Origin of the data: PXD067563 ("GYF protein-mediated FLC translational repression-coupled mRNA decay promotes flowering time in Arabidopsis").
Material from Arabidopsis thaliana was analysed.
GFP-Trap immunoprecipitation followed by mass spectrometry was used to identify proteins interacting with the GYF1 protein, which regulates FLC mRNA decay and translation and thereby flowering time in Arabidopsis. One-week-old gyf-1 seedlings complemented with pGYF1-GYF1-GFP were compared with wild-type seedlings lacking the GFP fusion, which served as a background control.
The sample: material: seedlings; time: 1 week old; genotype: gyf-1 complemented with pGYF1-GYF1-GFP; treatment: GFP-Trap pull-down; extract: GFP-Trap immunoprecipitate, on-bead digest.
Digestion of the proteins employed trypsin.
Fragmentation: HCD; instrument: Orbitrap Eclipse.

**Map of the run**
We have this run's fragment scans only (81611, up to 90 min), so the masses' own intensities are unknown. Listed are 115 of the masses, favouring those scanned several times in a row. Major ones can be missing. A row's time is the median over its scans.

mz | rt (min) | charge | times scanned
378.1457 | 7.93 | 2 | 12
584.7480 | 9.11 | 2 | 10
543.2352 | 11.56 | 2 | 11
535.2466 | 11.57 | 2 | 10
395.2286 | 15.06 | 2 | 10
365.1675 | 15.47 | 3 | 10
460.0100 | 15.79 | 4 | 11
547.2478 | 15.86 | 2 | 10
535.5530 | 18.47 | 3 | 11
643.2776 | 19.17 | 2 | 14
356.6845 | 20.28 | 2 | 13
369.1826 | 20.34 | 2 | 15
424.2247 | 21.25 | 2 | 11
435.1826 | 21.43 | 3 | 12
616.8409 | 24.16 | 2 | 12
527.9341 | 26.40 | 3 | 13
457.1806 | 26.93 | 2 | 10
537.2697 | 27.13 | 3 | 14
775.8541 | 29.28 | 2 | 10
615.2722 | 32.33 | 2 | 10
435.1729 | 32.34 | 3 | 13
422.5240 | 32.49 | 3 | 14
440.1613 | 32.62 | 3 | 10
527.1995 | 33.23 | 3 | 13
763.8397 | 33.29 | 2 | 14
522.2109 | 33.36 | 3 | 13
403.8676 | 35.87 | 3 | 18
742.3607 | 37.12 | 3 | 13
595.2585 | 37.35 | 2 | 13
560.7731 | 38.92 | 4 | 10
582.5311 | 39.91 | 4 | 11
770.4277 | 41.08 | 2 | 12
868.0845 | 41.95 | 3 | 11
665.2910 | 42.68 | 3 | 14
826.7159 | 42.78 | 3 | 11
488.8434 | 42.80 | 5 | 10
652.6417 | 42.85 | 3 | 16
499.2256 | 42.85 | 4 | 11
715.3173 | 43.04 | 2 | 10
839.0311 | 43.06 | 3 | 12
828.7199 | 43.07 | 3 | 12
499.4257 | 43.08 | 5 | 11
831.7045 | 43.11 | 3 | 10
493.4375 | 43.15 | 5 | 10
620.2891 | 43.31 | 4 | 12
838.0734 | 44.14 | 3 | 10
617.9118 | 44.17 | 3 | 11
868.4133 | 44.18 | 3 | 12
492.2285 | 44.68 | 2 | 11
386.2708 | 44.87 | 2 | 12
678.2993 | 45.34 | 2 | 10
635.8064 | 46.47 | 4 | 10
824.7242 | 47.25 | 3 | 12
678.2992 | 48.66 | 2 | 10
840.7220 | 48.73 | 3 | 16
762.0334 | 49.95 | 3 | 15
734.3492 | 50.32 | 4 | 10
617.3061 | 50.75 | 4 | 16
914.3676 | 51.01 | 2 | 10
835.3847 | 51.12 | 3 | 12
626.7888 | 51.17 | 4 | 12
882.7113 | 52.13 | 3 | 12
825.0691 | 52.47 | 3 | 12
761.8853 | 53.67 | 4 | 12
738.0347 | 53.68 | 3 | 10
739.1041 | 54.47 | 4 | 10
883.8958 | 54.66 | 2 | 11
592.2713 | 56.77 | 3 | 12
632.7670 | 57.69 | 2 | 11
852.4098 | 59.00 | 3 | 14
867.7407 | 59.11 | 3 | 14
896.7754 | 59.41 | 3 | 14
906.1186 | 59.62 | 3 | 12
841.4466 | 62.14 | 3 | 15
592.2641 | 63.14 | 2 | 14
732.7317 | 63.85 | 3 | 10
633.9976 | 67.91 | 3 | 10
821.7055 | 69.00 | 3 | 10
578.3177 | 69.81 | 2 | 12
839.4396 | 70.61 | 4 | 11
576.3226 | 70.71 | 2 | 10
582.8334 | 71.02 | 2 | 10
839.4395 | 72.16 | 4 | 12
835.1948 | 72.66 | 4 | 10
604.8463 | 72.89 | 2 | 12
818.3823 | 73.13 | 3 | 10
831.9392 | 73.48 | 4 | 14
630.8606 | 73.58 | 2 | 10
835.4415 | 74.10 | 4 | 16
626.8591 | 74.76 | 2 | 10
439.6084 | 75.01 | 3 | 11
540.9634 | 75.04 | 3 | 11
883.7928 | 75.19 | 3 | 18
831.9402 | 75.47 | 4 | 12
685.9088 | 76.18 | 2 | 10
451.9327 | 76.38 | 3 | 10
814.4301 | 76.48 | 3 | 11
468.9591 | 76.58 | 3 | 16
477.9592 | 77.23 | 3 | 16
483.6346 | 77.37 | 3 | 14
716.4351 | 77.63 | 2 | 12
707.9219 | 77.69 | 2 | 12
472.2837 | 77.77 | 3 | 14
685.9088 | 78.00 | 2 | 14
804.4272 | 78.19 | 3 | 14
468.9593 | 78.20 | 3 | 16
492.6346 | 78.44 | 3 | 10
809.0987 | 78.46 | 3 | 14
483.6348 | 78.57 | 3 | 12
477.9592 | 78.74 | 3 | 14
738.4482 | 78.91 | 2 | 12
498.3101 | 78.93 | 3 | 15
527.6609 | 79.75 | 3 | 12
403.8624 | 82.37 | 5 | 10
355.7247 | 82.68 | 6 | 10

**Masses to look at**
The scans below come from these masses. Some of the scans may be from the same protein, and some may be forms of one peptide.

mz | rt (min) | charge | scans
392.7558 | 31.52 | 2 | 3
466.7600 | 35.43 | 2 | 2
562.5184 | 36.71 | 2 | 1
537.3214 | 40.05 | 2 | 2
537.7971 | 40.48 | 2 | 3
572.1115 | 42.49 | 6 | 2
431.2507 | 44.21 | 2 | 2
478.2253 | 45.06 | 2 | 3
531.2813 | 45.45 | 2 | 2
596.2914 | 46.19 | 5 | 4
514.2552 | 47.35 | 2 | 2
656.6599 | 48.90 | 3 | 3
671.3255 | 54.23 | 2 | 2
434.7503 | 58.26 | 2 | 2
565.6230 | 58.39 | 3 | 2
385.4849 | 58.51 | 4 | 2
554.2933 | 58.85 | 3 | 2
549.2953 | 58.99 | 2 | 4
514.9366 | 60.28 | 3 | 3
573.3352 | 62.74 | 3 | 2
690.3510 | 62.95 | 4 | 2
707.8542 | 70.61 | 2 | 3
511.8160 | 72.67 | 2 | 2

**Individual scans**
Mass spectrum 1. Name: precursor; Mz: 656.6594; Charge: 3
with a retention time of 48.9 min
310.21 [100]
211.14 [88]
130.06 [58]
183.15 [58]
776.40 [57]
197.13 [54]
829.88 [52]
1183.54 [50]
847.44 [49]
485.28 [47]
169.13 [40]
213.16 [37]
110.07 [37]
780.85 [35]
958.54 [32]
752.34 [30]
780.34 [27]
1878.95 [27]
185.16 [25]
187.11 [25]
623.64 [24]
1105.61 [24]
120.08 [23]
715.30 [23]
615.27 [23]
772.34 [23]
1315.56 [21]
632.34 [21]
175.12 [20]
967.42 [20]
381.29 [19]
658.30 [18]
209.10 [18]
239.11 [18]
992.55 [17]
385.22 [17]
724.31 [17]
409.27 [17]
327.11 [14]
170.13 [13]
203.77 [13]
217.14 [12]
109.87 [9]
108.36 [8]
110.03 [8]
Sequence: VPLVLMNSFNTHDDTHK
P(correct): 99%
Protein: UTP--glucose-1-phosphate uridylyltransferase 2 (UGP2, Q9M9P3)
Annotation: 110.07 is immonium H; 120.08 is immonium F; 169.13 is a(2); 170.13 is a(2) M+1; 197.13 is b(2); 310.21 is b(3); 381.29 is a(4); 385.22 is y(3); 409.27 is b(4); 615.27 is y(5); 623.64 is y(16)^3+; 658.30 is y(11)^2+; 715.30 is y(12)-NH3^2+; 752.34 is y(6); 780.34 is y(13)^2+; 780.85 is y(13)^2+ M+1; 829.88 is y(14)^2+; 967.42 is y(8); 1315.56 is y(11)

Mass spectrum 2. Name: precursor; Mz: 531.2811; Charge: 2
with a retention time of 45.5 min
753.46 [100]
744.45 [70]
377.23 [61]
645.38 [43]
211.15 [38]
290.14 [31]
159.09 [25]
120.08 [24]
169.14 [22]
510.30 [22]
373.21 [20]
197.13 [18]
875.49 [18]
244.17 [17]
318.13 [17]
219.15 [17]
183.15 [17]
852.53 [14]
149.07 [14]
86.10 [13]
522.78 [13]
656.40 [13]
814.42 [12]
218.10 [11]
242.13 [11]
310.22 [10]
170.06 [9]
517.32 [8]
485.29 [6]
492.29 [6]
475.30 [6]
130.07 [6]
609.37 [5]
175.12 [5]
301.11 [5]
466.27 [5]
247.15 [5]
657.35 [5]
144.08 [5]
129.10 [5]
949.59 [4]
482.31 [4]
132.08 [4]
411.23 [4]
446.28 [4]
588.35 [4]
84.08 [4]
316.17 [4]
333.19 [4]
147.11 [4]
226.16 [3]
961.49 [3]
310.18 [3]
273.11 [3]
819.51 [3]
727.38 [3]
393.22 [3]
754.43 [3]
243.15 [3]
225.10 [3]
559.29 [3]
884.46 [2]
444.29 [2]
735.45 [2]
Sequence: WMVGAAIGTR
P(correct): 99%
Protein: Inosine-5'-monophosphate dehydrogenase 2 (At1g16350, Q9SA34) (or a close relative)
Annotation: 86.10 is immonium L/I; 159.09 is immonium W; 175.12 is y(1); 290.14 is a(2); 316.17 is y(3)-NH3; 318.13 is b(2); 333.19 is y(3); 446.28 is y(4); 517.32 is y(5); 522.78 is prec-NH3^2+; 588.35 is y(6); 645.38 is y(7); 744.45 is y(8); 875.49 is y(9)

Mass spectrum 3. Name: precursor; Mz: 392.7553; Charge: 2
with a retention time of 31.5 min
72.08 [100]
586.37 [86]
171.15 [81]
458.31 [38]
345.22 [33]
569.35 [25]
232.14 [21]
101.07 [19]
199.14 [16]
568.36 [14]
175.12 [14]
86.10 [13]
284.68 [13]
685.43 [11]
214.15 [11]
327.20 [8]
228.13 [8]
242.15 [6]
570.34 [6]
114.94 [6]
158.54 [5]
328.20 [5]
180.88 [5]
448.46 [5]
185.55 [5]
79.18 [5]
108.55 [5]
Sequence: VVQILGR
P(correct): 99%
Protein: Chaperone protein ClpC1, chloroplastic (CLPC1, Q9FI56)
Annotation: 72.08 is immonium V; 86.10 is immonium L/I; 101.07 is immonium Q; 171.15 is a(2); 175.12 is y(1); 199.14 is b(2); 214.15 is QI-CO internal; 228.13 is VQ internal; 232.14 is y(2); 242.15 is QI internal; 327.20 is b(3); 345.22 is y(3); 458.31 is y(4); 569.35 is y(5)-NH3; 586.37 is y(5); 685.43 is y(6)

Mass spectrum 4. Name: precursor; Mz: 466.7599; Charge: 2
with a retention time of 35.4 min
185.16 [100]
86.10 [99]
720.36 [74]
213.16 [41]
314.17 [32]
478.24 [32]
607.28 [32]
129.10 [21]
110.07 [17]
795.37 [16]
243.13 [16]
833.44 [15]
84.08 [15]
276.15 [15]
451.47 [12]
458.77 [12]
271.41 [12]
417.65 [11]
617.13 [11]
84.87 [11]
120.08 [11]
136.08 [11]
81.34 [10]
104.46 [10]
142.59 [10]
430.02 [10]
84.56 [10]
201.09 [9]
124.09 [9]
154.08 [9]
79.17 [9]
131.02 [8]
Sequence: VLIEAMEK
P(correct): 99%
Protein: Large ribosomal subunit protein eL14z (RPL14A, Q9SIM4)
Annotation: 84.08 is immonium K-NH3; 86.10 is immonium L/I; 129.10 is y(1)-H2O; 185.16 is a(2); 201.09 is EA internal; 213.16 is b(2); 243.13 is IE internal; 276.15 is y(2); 314.17 is IEA internal; 478.24 is y(4); 607.28 is y(5); 720.36 is y(6); 833.44 is y(7)

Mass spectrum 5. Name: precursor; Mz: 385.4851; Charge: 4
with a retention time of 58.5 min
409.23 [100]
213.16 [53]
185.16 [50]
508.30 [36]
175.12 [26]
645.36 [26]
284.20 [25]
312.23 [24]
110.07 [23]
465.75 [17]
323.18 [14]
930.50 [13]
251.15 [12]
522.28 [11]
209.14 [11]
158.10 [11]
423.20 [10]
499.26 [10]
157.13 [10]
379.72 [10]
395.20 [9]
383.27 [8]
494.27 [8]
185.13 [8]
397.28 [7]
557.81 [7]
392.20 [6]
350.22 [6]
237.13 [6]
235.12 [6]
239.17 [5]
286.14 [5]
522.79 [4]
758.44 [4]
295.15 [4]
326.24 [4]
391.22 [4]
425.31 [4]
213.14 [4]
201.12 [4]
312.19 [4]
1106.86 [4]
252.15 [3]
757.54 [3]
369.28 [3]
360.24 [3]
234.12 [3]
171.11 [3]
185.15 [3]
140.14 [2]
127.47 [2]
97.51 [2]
Sequence: VLVLALGDLHVPHR
P(correct): 99%
Protein: Vacuolar protein sorting-associated protein 29 (VPS29, Q9STT2)
Annotation: 110.07 is immonium H; 157.13 is LA-CO internal; 171.11 is LG internal; 175.12 is y(1); 185.13 is LA internal; 185.16 is a(2); 209.14 is HV-CO internal; 213.16 is b(2); 235.12 is PH internal; 237.13 is HV internal; 251.15 is LH internal; 284.20 is VLA internal; 286.14 is LGD internal; 295.15 is y(2)-NH3; 312.23 is b(3); 323.18 is y(5)^2+; 326.24 is LVL internal; 350.22 is LHV internal; 379.72 is y(6)^2+; 391.22 is y(3)-H2O; 392.20 is y(3)-NH3; 397.28 is LVLA internal; 409.23 is y(3); 423.20 is GDLH internal; 425.31 is b(4); 465.75 is y(8)^2+; 508.30 is y(4); 557.81 is y(10)^2+; 645.36 is y(5); 758.44 is y(6); 930.50 is y(8)

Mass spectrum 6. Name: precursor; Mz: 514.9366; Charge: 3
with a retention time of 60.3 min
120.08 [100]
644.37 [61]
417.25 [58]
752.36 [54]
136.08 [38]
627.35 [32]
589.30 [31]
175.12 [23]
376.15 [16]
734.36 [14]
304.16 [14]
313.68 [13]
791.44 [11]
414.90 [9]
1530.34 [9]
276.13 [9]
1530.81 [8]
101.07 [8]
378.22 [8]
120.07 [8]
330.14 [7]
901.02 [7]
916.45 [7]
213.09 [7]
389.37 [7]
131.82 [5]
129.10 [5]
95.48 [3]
Sequence: KTFPDYFQVLER
P(correct): 99%
Protein: 3-phosphoshikimate 1-carboxyvinyltransferase, chloroplastic (At2g45300, P05466)
Annotation: 101.07 is immonium Q; 120.08 is immonium F; 136.08 is immonium Y; 175.12 is y(1); 213.09 is PD internal; 276.13 is FQ internal; 304.16 is y(2); 313.68 is y(5)-H2O^2+; 417.25 is y(3); 589.30 is b(5); 627.35 is y(5)-NH3; 644.37 is y(5); 734.36 is b(6)-H2O; 752.36 is b(6); 791.44 is y(6)

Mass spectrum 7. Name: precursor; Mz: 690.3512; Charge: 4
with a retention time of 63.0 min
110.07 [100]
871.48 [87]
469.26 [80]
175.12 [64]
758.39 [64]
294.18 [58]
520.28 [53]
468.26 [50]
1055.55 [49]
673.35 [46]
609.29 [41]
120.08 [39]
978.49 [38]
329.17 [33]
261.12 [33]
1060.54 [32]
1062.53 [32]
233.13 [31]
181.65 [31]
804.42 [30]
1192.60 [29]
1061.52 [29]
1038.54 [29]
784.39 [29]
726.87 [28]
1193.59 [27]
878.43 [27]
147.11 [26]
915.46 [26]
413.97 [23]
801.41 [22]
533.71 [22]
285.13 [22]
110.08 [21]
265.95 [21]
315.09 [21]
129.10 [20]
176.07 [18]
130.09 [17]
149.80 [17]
Sequence: RMEIVELPSHPYFVGAQFHPEFK
P(correct): 99%
Protein: CTP synthase (C24_LOCUS12424, A0A5S9XBQ0)
Annotation: 110.07 is immonium H; 120.08 is immonium F; 129.10 is y(1)-H2O; 130.09 is y(1)-NH3; 147.11 is y(1); 233.13 is PY-CO internal; 261.12 is PY internal; 285.13 is FH internal; 294.18 is y(2); 329.17 is y(5)^2+; 520.28 is y(4); 726.87 is b(12)^2+; 758.39 is b(6); 804.42 is y(6); 871.48 is b(7); 878.43 is b(15)^2+; 1038.54 is b(9)-NH3; 1055.55 is b(9); 1060.54 is y(9); 1192.60 is b(10)

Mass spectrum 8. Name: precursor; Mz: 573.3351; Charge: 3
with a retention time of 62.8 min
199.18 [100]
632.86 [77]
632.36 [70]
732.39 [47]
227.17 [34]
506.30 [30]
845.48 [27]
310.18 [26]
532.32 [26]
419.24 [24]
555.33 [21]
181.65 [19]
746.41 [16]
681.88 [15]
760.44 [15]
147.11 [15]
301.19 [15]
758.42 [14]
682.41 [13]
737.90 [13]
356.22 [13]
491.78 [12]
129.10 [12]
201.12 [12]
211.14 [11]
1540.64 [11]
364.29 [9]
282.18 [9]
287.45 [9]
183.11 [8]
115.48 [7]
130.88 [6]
Sequence: LIEVPLAHIPEPVYK
P(correct): 99%
Protein: At1g70770 (F15H11.2, Q9S791)
Annotation: 129.10 is y(1)-H2O; 147.11 is y(1); 199.18 is a(2); 211.14 is PL internal; 227.17 is b(2); 282.18 is PLA internal; 310.18 is y(2); 356.22 is b(3); 419.24 is PLAH internal; 491.78 is y(8)^2+; 506.30 is y(4); 532.32 is PLAHI internal; 632.36 is y(11)^2+; 632.86 is y(11)^2+ M+1; 681.88 is y(12)^2+; 732.39 is y(6); 737.90 is y(13)-NH3^2+; 746.41 is y(13)^2+; 845.48 is y(7)

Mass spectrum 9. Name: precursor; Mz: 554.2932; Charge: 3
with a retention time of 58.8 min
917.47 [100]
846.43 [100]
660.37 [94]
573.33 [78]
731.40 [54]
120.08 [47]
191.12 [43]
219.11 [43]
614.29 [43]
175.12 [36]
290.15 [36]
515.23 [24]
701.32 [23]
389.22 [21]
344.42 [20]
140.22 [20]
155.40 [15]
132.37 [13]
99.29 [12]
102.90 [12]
Sequence: FAAVGNALADASGEVIR
P(correct): 99%
Protein: Bifunctional phosphatase IMPL2, chloroplastic (HISN7, Q6NPM8)
Annotation: 120.08 is immonium F; 175.12 is y(1); 191.12 is a(2); 219.11 is b(2); 290.15 is b(3); 389.22 is b(4); 573.33 is y(5); 614.29 is b(7)-NH3; 660.37 is y(6); 731.40 is y(7); 846.43 is y(8); 917.47 is y(9)

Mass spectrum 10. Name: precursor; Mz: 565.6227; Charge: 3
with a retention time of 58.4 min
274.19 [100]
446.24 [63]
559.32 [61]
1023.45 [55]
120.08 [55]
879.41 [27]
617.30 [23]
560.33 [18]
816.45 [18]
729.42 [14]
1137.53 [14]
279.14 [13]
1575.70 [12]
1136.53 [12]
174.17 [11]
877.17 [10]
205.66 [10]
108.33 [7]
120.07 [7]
Sequence: IRDTMFDSGLLGDVR
P(correct): 99%
Protein: Uncharacterized protein (C24_LOCUS5509, A0A5S9WTI5)
Annotation: 120.08 is immonium F; 274.19 is y(2); 446.24 is y(4); 559.32 is y(5); 617.30 is b(5); 729.42 is y(7); 816.45 is y(8); 879.41 is b(7); 1023.45 is b(9); 1136.53 is b(10); 1137.53 is b(10) M+1

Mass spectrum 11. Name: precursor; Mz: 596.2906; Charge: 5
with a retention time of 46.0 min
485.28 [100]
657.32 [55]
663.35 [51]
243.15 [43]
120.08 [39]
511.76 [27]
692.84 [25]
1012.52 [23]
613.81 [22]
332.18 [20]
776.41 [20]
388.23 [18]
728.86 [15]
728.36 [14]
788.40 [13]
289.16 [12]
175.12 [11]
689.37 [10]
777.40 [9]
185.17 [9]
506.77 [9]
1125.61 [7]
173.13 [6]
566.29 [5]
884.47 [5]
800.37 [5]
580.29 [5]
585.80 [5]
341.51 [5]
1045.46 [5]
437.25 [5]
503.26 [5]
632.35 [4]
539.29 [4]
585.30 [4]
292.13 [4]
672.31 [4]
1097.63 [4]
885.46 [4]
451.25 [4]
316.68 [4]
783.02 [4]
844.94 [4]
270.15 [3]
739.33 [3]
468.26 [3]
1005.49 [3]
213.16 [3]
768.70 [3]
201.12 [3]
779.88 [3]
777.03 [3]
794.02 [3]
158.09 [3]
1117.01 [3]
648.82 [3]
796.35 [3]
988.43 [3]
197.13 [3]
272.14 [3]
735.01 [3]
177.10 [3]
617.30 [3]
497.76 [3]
Sequence: unknown

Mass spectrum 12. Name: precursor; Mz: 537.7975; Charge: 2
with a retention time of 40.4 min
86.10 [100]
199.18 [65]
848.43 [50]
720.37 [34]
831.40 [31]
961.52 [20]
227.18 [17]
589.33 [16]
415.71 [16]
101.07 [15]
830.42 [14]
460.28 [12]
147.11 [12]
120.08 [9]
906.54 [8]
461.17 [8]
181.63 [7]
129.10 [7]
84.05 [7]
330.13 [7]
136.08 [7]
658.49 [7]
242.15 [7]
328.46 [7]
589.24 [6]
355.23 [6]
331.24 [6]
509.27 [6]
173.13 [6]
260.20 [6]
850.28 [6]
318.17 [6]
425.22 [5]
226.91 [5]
Sequence: ILQMEEAIK
P(correct): 99%
Protein: Diphosphomevalonate decarboxylase MVD1, peroxisomal (MVD1, O23722) (or a close relative)
Annotation: 84.05 is immonium E-H2O; 86.10 is immonium L/I; 101.07 is immonium Q; 129.10 is y(1)-H2O; 147.11 is y(1); 199.18 is a(2); 227.18 is b(2); 242.15 is LQ internal; 260.20 is y(2); 331.24 is y(3); 355.23 is b(3); 415.71 is y(7)-H2O^2+; 460.28 is y(4); 461.17 is MEEA internal; 589.33 is y(5); 720.37 is y(6); 830.42 is y(7)-H2O; 831.40 is y(7)-NH3; 848.43 is y(7); 961.52 is y(8)

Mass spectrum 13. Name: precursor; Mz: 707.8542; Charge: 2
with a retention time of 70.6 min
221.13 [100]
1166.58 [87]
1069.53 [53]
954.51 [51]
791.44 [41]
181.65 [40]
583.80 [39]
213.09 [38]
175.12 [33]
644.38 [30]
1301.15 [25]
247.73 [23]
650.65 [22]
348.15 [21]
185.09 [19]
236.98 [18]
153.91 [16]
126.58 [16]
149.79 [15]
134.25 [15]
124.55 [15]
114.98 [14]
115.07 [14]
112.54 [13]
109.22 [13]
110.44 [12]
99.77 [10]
Compared with scan 6, the neutral mass is about 128.09 Da lighter. Recurring here: scan 6's y(1), y(5) and y(6).
Sequence: TFPDYFQVLER
P(correct): 99%
Protein: 3-phosphoshikimate 1-carboxyvinyltransferase, chloroplastic (At2g45300, P05466)
Annotation: 175.12 is y(1); 185.09 is PD-CO internal; 213.09 is PD internal; 221.13 is a(2); 583.80 is y(9)^2+; 644.38 is y(5); 791.44 is y(6); 954.51 is y(7); 1069.53 is y(8); 1166.58 is y(9)

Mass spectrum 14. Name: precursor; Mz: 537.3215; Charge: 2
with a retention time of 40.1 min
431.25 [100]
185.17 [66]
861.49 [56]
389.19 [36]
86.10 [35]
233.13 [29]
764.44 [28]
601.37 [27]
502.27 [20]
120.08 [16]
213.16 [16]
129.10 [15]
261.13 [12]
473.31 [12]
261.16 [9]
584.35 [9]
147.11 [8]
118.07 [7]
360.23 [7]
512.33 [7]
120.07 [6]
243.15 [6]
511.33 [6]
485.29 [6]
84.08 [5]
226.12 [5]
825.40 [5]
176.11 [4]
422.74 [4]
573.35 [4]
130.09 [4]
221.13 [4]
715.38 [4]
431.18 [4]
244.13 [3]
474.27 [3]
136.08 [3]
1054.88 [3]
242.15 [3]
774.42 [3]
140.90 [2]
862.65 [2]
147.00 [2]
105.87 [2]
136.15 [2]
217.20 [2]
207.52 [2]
Sequence: LVPYQIVNK
P(correct): 99%
Protein: Heat shock 70 kDa protein BIP1 (BIP1, Q9LKR3) (or a close relative)
Annotation: 84.08 is immonium K-NH3; 86.10 is immonium L/I; 129.10 is y(1)-H2O; 130.09 is y(1)-NH3; 136.08 is immonium Y; 147.11 is y(1); 185.17 is a(2); 213.16 is b(2); 233.13 is PY-CO internal; 242.15 is QI internal; 243.15 is y(2)-H2O; 244.13 is y(2)-NH3; 261.13 is PY internal; 261.16 is y(2); 360.23 is y(3); 389.19 is PYQ internal; 422.74 is y(7)-NH3^2+; 431.25 is y(7)^2+; 473.31 is y(4); 502.27 is PYQI internal; 584.35 is y(5)-NH3; 601.37 is y(5); 764.44 is y(6); 861.49 is y(7)

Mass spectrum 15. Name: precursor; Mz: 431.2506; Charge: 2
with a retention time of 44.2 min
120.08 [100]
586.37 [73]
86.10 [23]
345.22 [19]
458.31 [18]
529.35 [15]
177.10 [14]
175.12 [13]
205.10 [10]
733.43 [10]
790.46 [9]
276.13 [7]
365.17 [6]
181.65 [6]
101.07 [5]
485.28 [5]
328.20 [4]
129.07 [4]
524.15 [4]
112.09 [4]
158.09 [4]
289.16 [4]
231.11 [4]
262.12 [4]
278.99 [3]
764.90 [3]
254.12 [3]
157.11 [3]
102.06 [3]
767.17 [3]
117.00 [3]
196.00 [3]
Sequence: AGFGALGIR
P(correct): 90%
Annotation: 86.10 is immonium L/I; 101.07 is a(2); 112.09 is immonium R-NH3; 120.08 is immonium F; 129.07 is b(2); 157.11 is y(1)-H2O; 158.09 is y(1)-NH3; 175.12 is y(1); 177.10 is GF-CO internal; 205.10 is GF internal; 262.12 is GFG internal; 276.13 is b(3); 328.20 is y(3)-NH3; 345.22 is y(3); 458.31 is y(4); 529.35 is y(5); 586.37 is y(6); 733.43 is y(7); 790.46 is y(8)

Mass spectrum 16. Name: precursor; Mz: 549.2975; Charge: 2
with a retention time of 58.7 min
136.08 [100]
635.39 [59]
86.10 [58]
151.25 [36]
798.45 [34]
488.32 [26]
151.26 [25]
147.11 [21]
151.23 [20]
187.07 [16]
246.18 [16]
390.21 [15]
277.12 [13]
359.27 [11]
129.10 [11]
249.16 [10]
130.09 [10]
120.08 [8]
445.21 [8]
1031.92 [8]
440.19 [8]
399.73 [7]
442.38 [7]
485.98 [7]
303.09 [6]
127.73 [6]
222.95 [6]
Sequence: EGLYFEIVK
P(correct): 99%
Protein: Gamma-glutamyl hydrolase 2 (GGH2, O65355)
Annotation: 86.10 is immonium L/I; 120.08 is immonium F; 129.10 is y(1)-H2O; 130.09 is y(1)-NH3; 136.08 is immonium Y; 147.11 is y(1); 187.07 is b(2); 246.18 is y(2); 277.12 is FE internal; 359.27 is y(3); 390.21 is FEI internal; 399.73 is y(6)^2+; 440.19 is YFE internal; 445.21 is b(4)-H2O; 488.32 is y(4); 635.39 is y(5); 798.45 is y(6)

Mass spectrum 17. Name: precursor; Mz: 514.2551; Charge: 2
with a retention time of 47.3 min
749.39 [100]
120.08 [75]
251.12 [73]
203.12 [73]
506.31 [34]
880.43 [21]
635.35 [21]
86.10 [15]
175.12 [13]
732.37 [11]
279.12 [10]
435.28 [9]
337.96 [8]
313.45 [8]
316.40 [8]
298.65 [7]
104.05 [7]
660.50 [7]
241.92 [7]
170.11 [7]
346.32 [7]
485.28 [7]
Sequence: FMNEAFLR
P(correct): 99%
Protein: Protein ACCUMULATION AND REPLICATION OF CHLOROPLASTS 6, chloroplastic (ARC6, Q9FIG9)
Annotation: 86.10 is immonium L/I; 104.05 is immonium M; 120.08 is immonium F; 175.12 is y(1); 251.12 is a(2); 279.12 is b(2); 435.28 is y(3); 506.31 is y(4); 635.35 is y(5); 732.37 is y(6)-NH3; 749.39 is y(6); 880.43 is y(7)

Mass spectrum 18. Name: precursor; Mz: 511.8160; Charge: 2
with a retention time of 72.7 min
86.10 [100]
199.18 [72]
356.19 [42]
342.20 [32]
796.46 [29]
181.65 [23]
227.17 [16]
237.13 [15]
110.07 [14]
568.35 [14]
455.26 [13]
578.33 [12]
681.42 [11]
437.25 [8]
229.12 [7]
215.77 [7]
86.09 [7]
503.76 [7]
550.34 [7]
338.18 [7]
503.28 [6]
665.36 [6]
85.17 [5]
Sequence: LLDLIVHSL
P(correct): 99%
Protein: Heat shock protein 90-5, chloroplastic (HSP90-5, Q9SIF2)
Annotation: 86.10 is immonium L/I; 110.07 is immonium H; 199.18 is a(2); 227.17 is b(2); 229.12 is LD internal; 237.13 is VH internal; 338.18 is y(3)-H2O; 342.20 is b(3); 356.19 is y(3); 437.25 is y(4)-H2O; 455.26 is y(4); 550.34 is y(5)-H2O; 568.35 is y(5); 681.42 is y(6); 796.46 is y(7)

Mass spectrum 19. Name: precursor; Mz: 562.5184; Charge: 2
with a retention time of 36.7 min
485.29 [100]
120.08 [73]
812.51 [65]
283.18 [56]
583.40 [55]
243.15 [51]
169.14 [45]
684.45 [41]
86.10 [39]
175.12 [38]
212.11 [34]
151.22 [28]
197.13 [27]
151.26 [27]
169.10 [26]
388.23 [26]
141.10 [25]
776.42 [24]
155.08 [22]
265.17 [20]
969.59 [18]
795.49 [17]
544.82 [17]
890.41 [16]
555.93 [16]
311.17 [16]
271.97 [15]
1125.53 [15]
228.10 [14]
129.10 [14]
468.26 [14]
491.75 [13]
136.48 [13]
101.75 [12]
Sequence: no reliable match

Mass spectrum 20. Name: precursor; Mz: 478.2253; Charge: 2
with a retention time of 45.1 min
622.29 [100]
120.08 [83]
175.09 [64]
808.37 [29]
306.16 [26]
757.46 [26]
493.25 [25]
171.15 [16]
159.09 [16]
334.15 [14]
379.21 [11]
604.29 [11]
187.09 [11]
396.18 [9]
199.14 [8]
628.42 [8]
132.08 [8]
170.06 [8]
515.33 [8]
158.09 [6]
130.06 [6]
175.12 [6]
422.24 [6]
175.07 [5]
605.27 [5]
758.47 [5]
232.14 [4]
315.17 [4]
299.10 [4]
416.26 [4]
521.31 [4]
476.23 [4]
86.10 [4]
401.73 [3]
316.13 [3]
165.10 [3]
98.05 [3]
Sequence: FWENFGR
P(correct): 99%
Protein: Heat shock protein 90-5, chloroplastic (HSP90-5, Q9SIF2)
Annotation: 120.08 is immonium F; 158.09 is y(1)-NH3; 159.09 is immonium W; 175.12 is y(1); 232.14 is y(2); 306.16 is a(2); 316.13 is WE internal; 334.15 is b(2); 379.21 is y(3); 396.18 is y(6)-NH3^2+; 476.23 is y(4)-NH3; 493.25 is y(4); 604.29 is y(5)-H2O; 605.27 is y(5)-NH3; 622.29 is y(5); 808.37 is y(6)

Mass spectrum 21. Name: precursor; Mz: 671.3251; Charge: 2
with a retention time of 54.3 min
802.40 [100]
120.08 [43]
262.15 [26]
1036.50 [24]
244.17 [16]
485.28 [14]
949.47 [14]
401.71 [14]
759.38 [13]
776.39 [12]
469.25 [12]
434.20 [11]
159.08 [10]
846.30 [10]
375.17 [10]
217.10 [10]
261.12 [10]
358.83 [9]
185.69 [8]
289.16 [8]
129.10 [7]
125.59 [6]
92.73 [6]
Sequence: TGFSFPASIGDSR
P(correct): 99%
Protein: Fatty-acid-binding protein 1 (FAP1, Q9M1X2)
Annotation: 120.08 is immonium F; 159.08 is b(2); 262.15 is y(2); 375.17 is b(4)-H2O; 401.71 is y(8)^2+; 434.20 is y(4); 802.40 is y(8); 949.47 is y(9); 1036.50 is y(10)

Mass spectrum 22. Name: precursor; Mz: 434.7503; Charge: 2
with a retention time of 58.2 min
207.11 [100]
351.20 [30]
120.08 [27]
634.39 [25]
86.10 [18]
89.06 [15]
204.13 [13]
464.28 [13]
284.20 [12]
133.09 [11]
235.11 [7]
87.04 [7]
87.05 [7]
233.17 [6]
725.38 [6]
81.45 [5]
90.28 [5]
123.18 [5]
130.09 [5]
Sequence: SFGLIFGK
P(correct): 99%
Protein: ABC transporter I family member 11, chloroplastic (ABCI11, Q8LEF6)
Annotation: 86.10 is immonium L/I; 120.08 is immonium F; 130.09 is y(1)-NH3; 204.13 is y(2); 207.11 is a(2); 235.11 is b(2); 284.20 is GLI internal; 351.20 is y(3); 464.28 is y(4); 634.39 is y(6)

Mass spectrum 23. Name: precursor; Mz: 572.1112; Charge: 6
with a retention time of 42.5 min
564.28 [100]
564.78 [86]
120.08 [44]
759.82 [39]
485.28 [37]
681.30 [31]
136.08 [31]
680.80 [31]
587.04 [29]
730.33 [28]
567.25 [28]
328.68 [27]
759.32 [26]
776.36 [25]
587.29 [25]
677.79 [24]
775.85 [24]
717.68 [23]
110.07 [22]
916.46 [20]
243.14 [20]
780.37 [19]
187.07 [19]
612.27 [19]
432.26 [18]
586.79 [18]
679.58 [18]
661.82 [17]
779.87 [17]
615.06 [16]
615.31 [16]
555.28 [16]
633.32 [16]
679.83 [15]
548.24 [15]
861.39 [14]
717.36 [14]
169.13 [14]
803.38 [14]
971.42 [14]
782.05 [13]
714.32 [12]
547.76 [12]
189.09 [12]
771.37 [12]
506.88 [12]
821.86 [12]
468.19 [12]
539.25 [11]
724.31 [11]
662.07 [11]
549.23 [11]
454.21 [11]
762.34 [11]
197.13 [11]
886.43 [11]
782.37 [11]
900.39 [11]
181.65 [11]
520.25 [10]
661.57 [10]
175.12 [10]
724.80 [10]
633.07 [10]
Sequence: SENHVFADAIGHHIQNVVVHEGEHDSHGSIR
P(correct): 99%
Protein: AT4G23670 protein (At4g23670, Q9SUR0)
Annotation: 110.07 is immonium H; 120.08 is immonium F; 175.12 is y(1); 189.09 is a(2); 328.68 is y(6)^2+; 432.26 is y(4); 454.21 is y(12)^3+; 468.19 is b(4); 520.25 is y(14)^3+; 539.25 is y(10)-NH3^2+; 547.76 is y(10)^2+; 567.25 is b(5); 612.27 is y(11)^2+; 680.80 is y(12)^2+; 681.30 is y(12)^2+ M+1; 714.32 is b(6); 717.36 is y(19)^3+; 717.68 is y(19)^3+ M+1; 730.33 is y(13)^2+; 771.37 is y(7); 779.87 is y(14)^2+; 780.37 is y(14)^2+ M+1; 782.05 is y(21)^3+; 886.43 is y(16)^2+; 900.39 is b(8); 971.42 is b(9)

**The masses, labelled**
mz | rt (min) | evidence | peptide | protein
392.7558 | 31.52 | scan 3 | VVQILGR | CLPC1
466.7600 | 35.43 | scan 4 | VLIEAMEK | RPL14A
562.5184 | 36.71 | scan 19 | unlabelled | -
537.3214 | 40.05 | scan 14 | LVPYQIVNK | BIP1 (or a close relative)
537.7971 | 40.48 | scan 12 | ILQMEEAIK | MVD1 (or a close relative)
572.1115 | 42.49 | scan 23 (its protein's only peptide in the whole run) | SENHVFADAIGHHIQNVVVHEGEHDSHGSIR | AT4G23670 protein (Q9SUR0) (rests on one peptide)
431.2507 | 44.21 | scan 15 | AGFGALGIR | -
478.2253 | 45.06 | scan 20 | FWENFGR | HSP90-5
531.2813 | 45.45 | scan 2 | WMVGAAIGTR | At1g16350 (or a close relative)
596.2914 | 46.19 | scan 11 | unlabelled | -
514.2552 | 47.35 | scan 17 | FMNEAFLR | ARC6
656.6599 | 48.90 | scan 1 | VPLVLMNSFNTHDDTHK | UGP2
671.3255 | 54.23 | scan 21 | TGFSFPASIGDSR | FAP1
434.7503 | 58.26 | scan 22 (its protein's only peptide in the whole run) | SFGLIFGK | ABCI11 (rests on one peptide)
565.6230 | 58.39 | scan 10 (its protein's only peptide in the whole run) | IRDTMFDSGLLGDVR | Uncharacterized protein (A0A5S9WTI5) (rests on one peptide)
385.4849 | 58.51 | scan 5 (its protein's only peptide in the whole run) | VLVLALGDLHVPHR | VPS29 (rests on one peptide)
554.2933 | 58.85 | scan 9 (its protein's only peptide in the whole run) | FAAVGNALADASGEVIR | HISN7 (rests on one peptide)
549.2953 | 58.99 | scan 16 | EGLYFEIVK | GGH2
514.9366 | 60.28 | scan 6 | KTFPDYFQVLER | At2g45300
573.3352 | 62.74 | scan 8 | LIEVPLAHIPEPVYK | F15H11.2
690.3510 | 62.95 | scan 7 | RMEIVELPSHPYFVGAQFHPEFK | CTP synthase (A0A5S9XBQ0)
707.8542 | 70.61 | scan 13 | TFPDYFQVLER | At2g45300
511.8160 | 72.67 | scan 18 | LLDLIVHSL | HSP90-5

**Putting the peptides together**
- Scans 6 and 13: 2 peptides of 3-phosphoshikimate 1-carboxyvinyltransferase, chloroplastic (At2g45300, P05466). These scans cover residues 505-516 of its 520 residues.
- Scans 18 and 20: 2 peptides of Heat shock protein 90-5, chloroplastic (HSP90-5, Q9SIF2). These scans cover residues 88-96 and 480-486 of its 780 residues.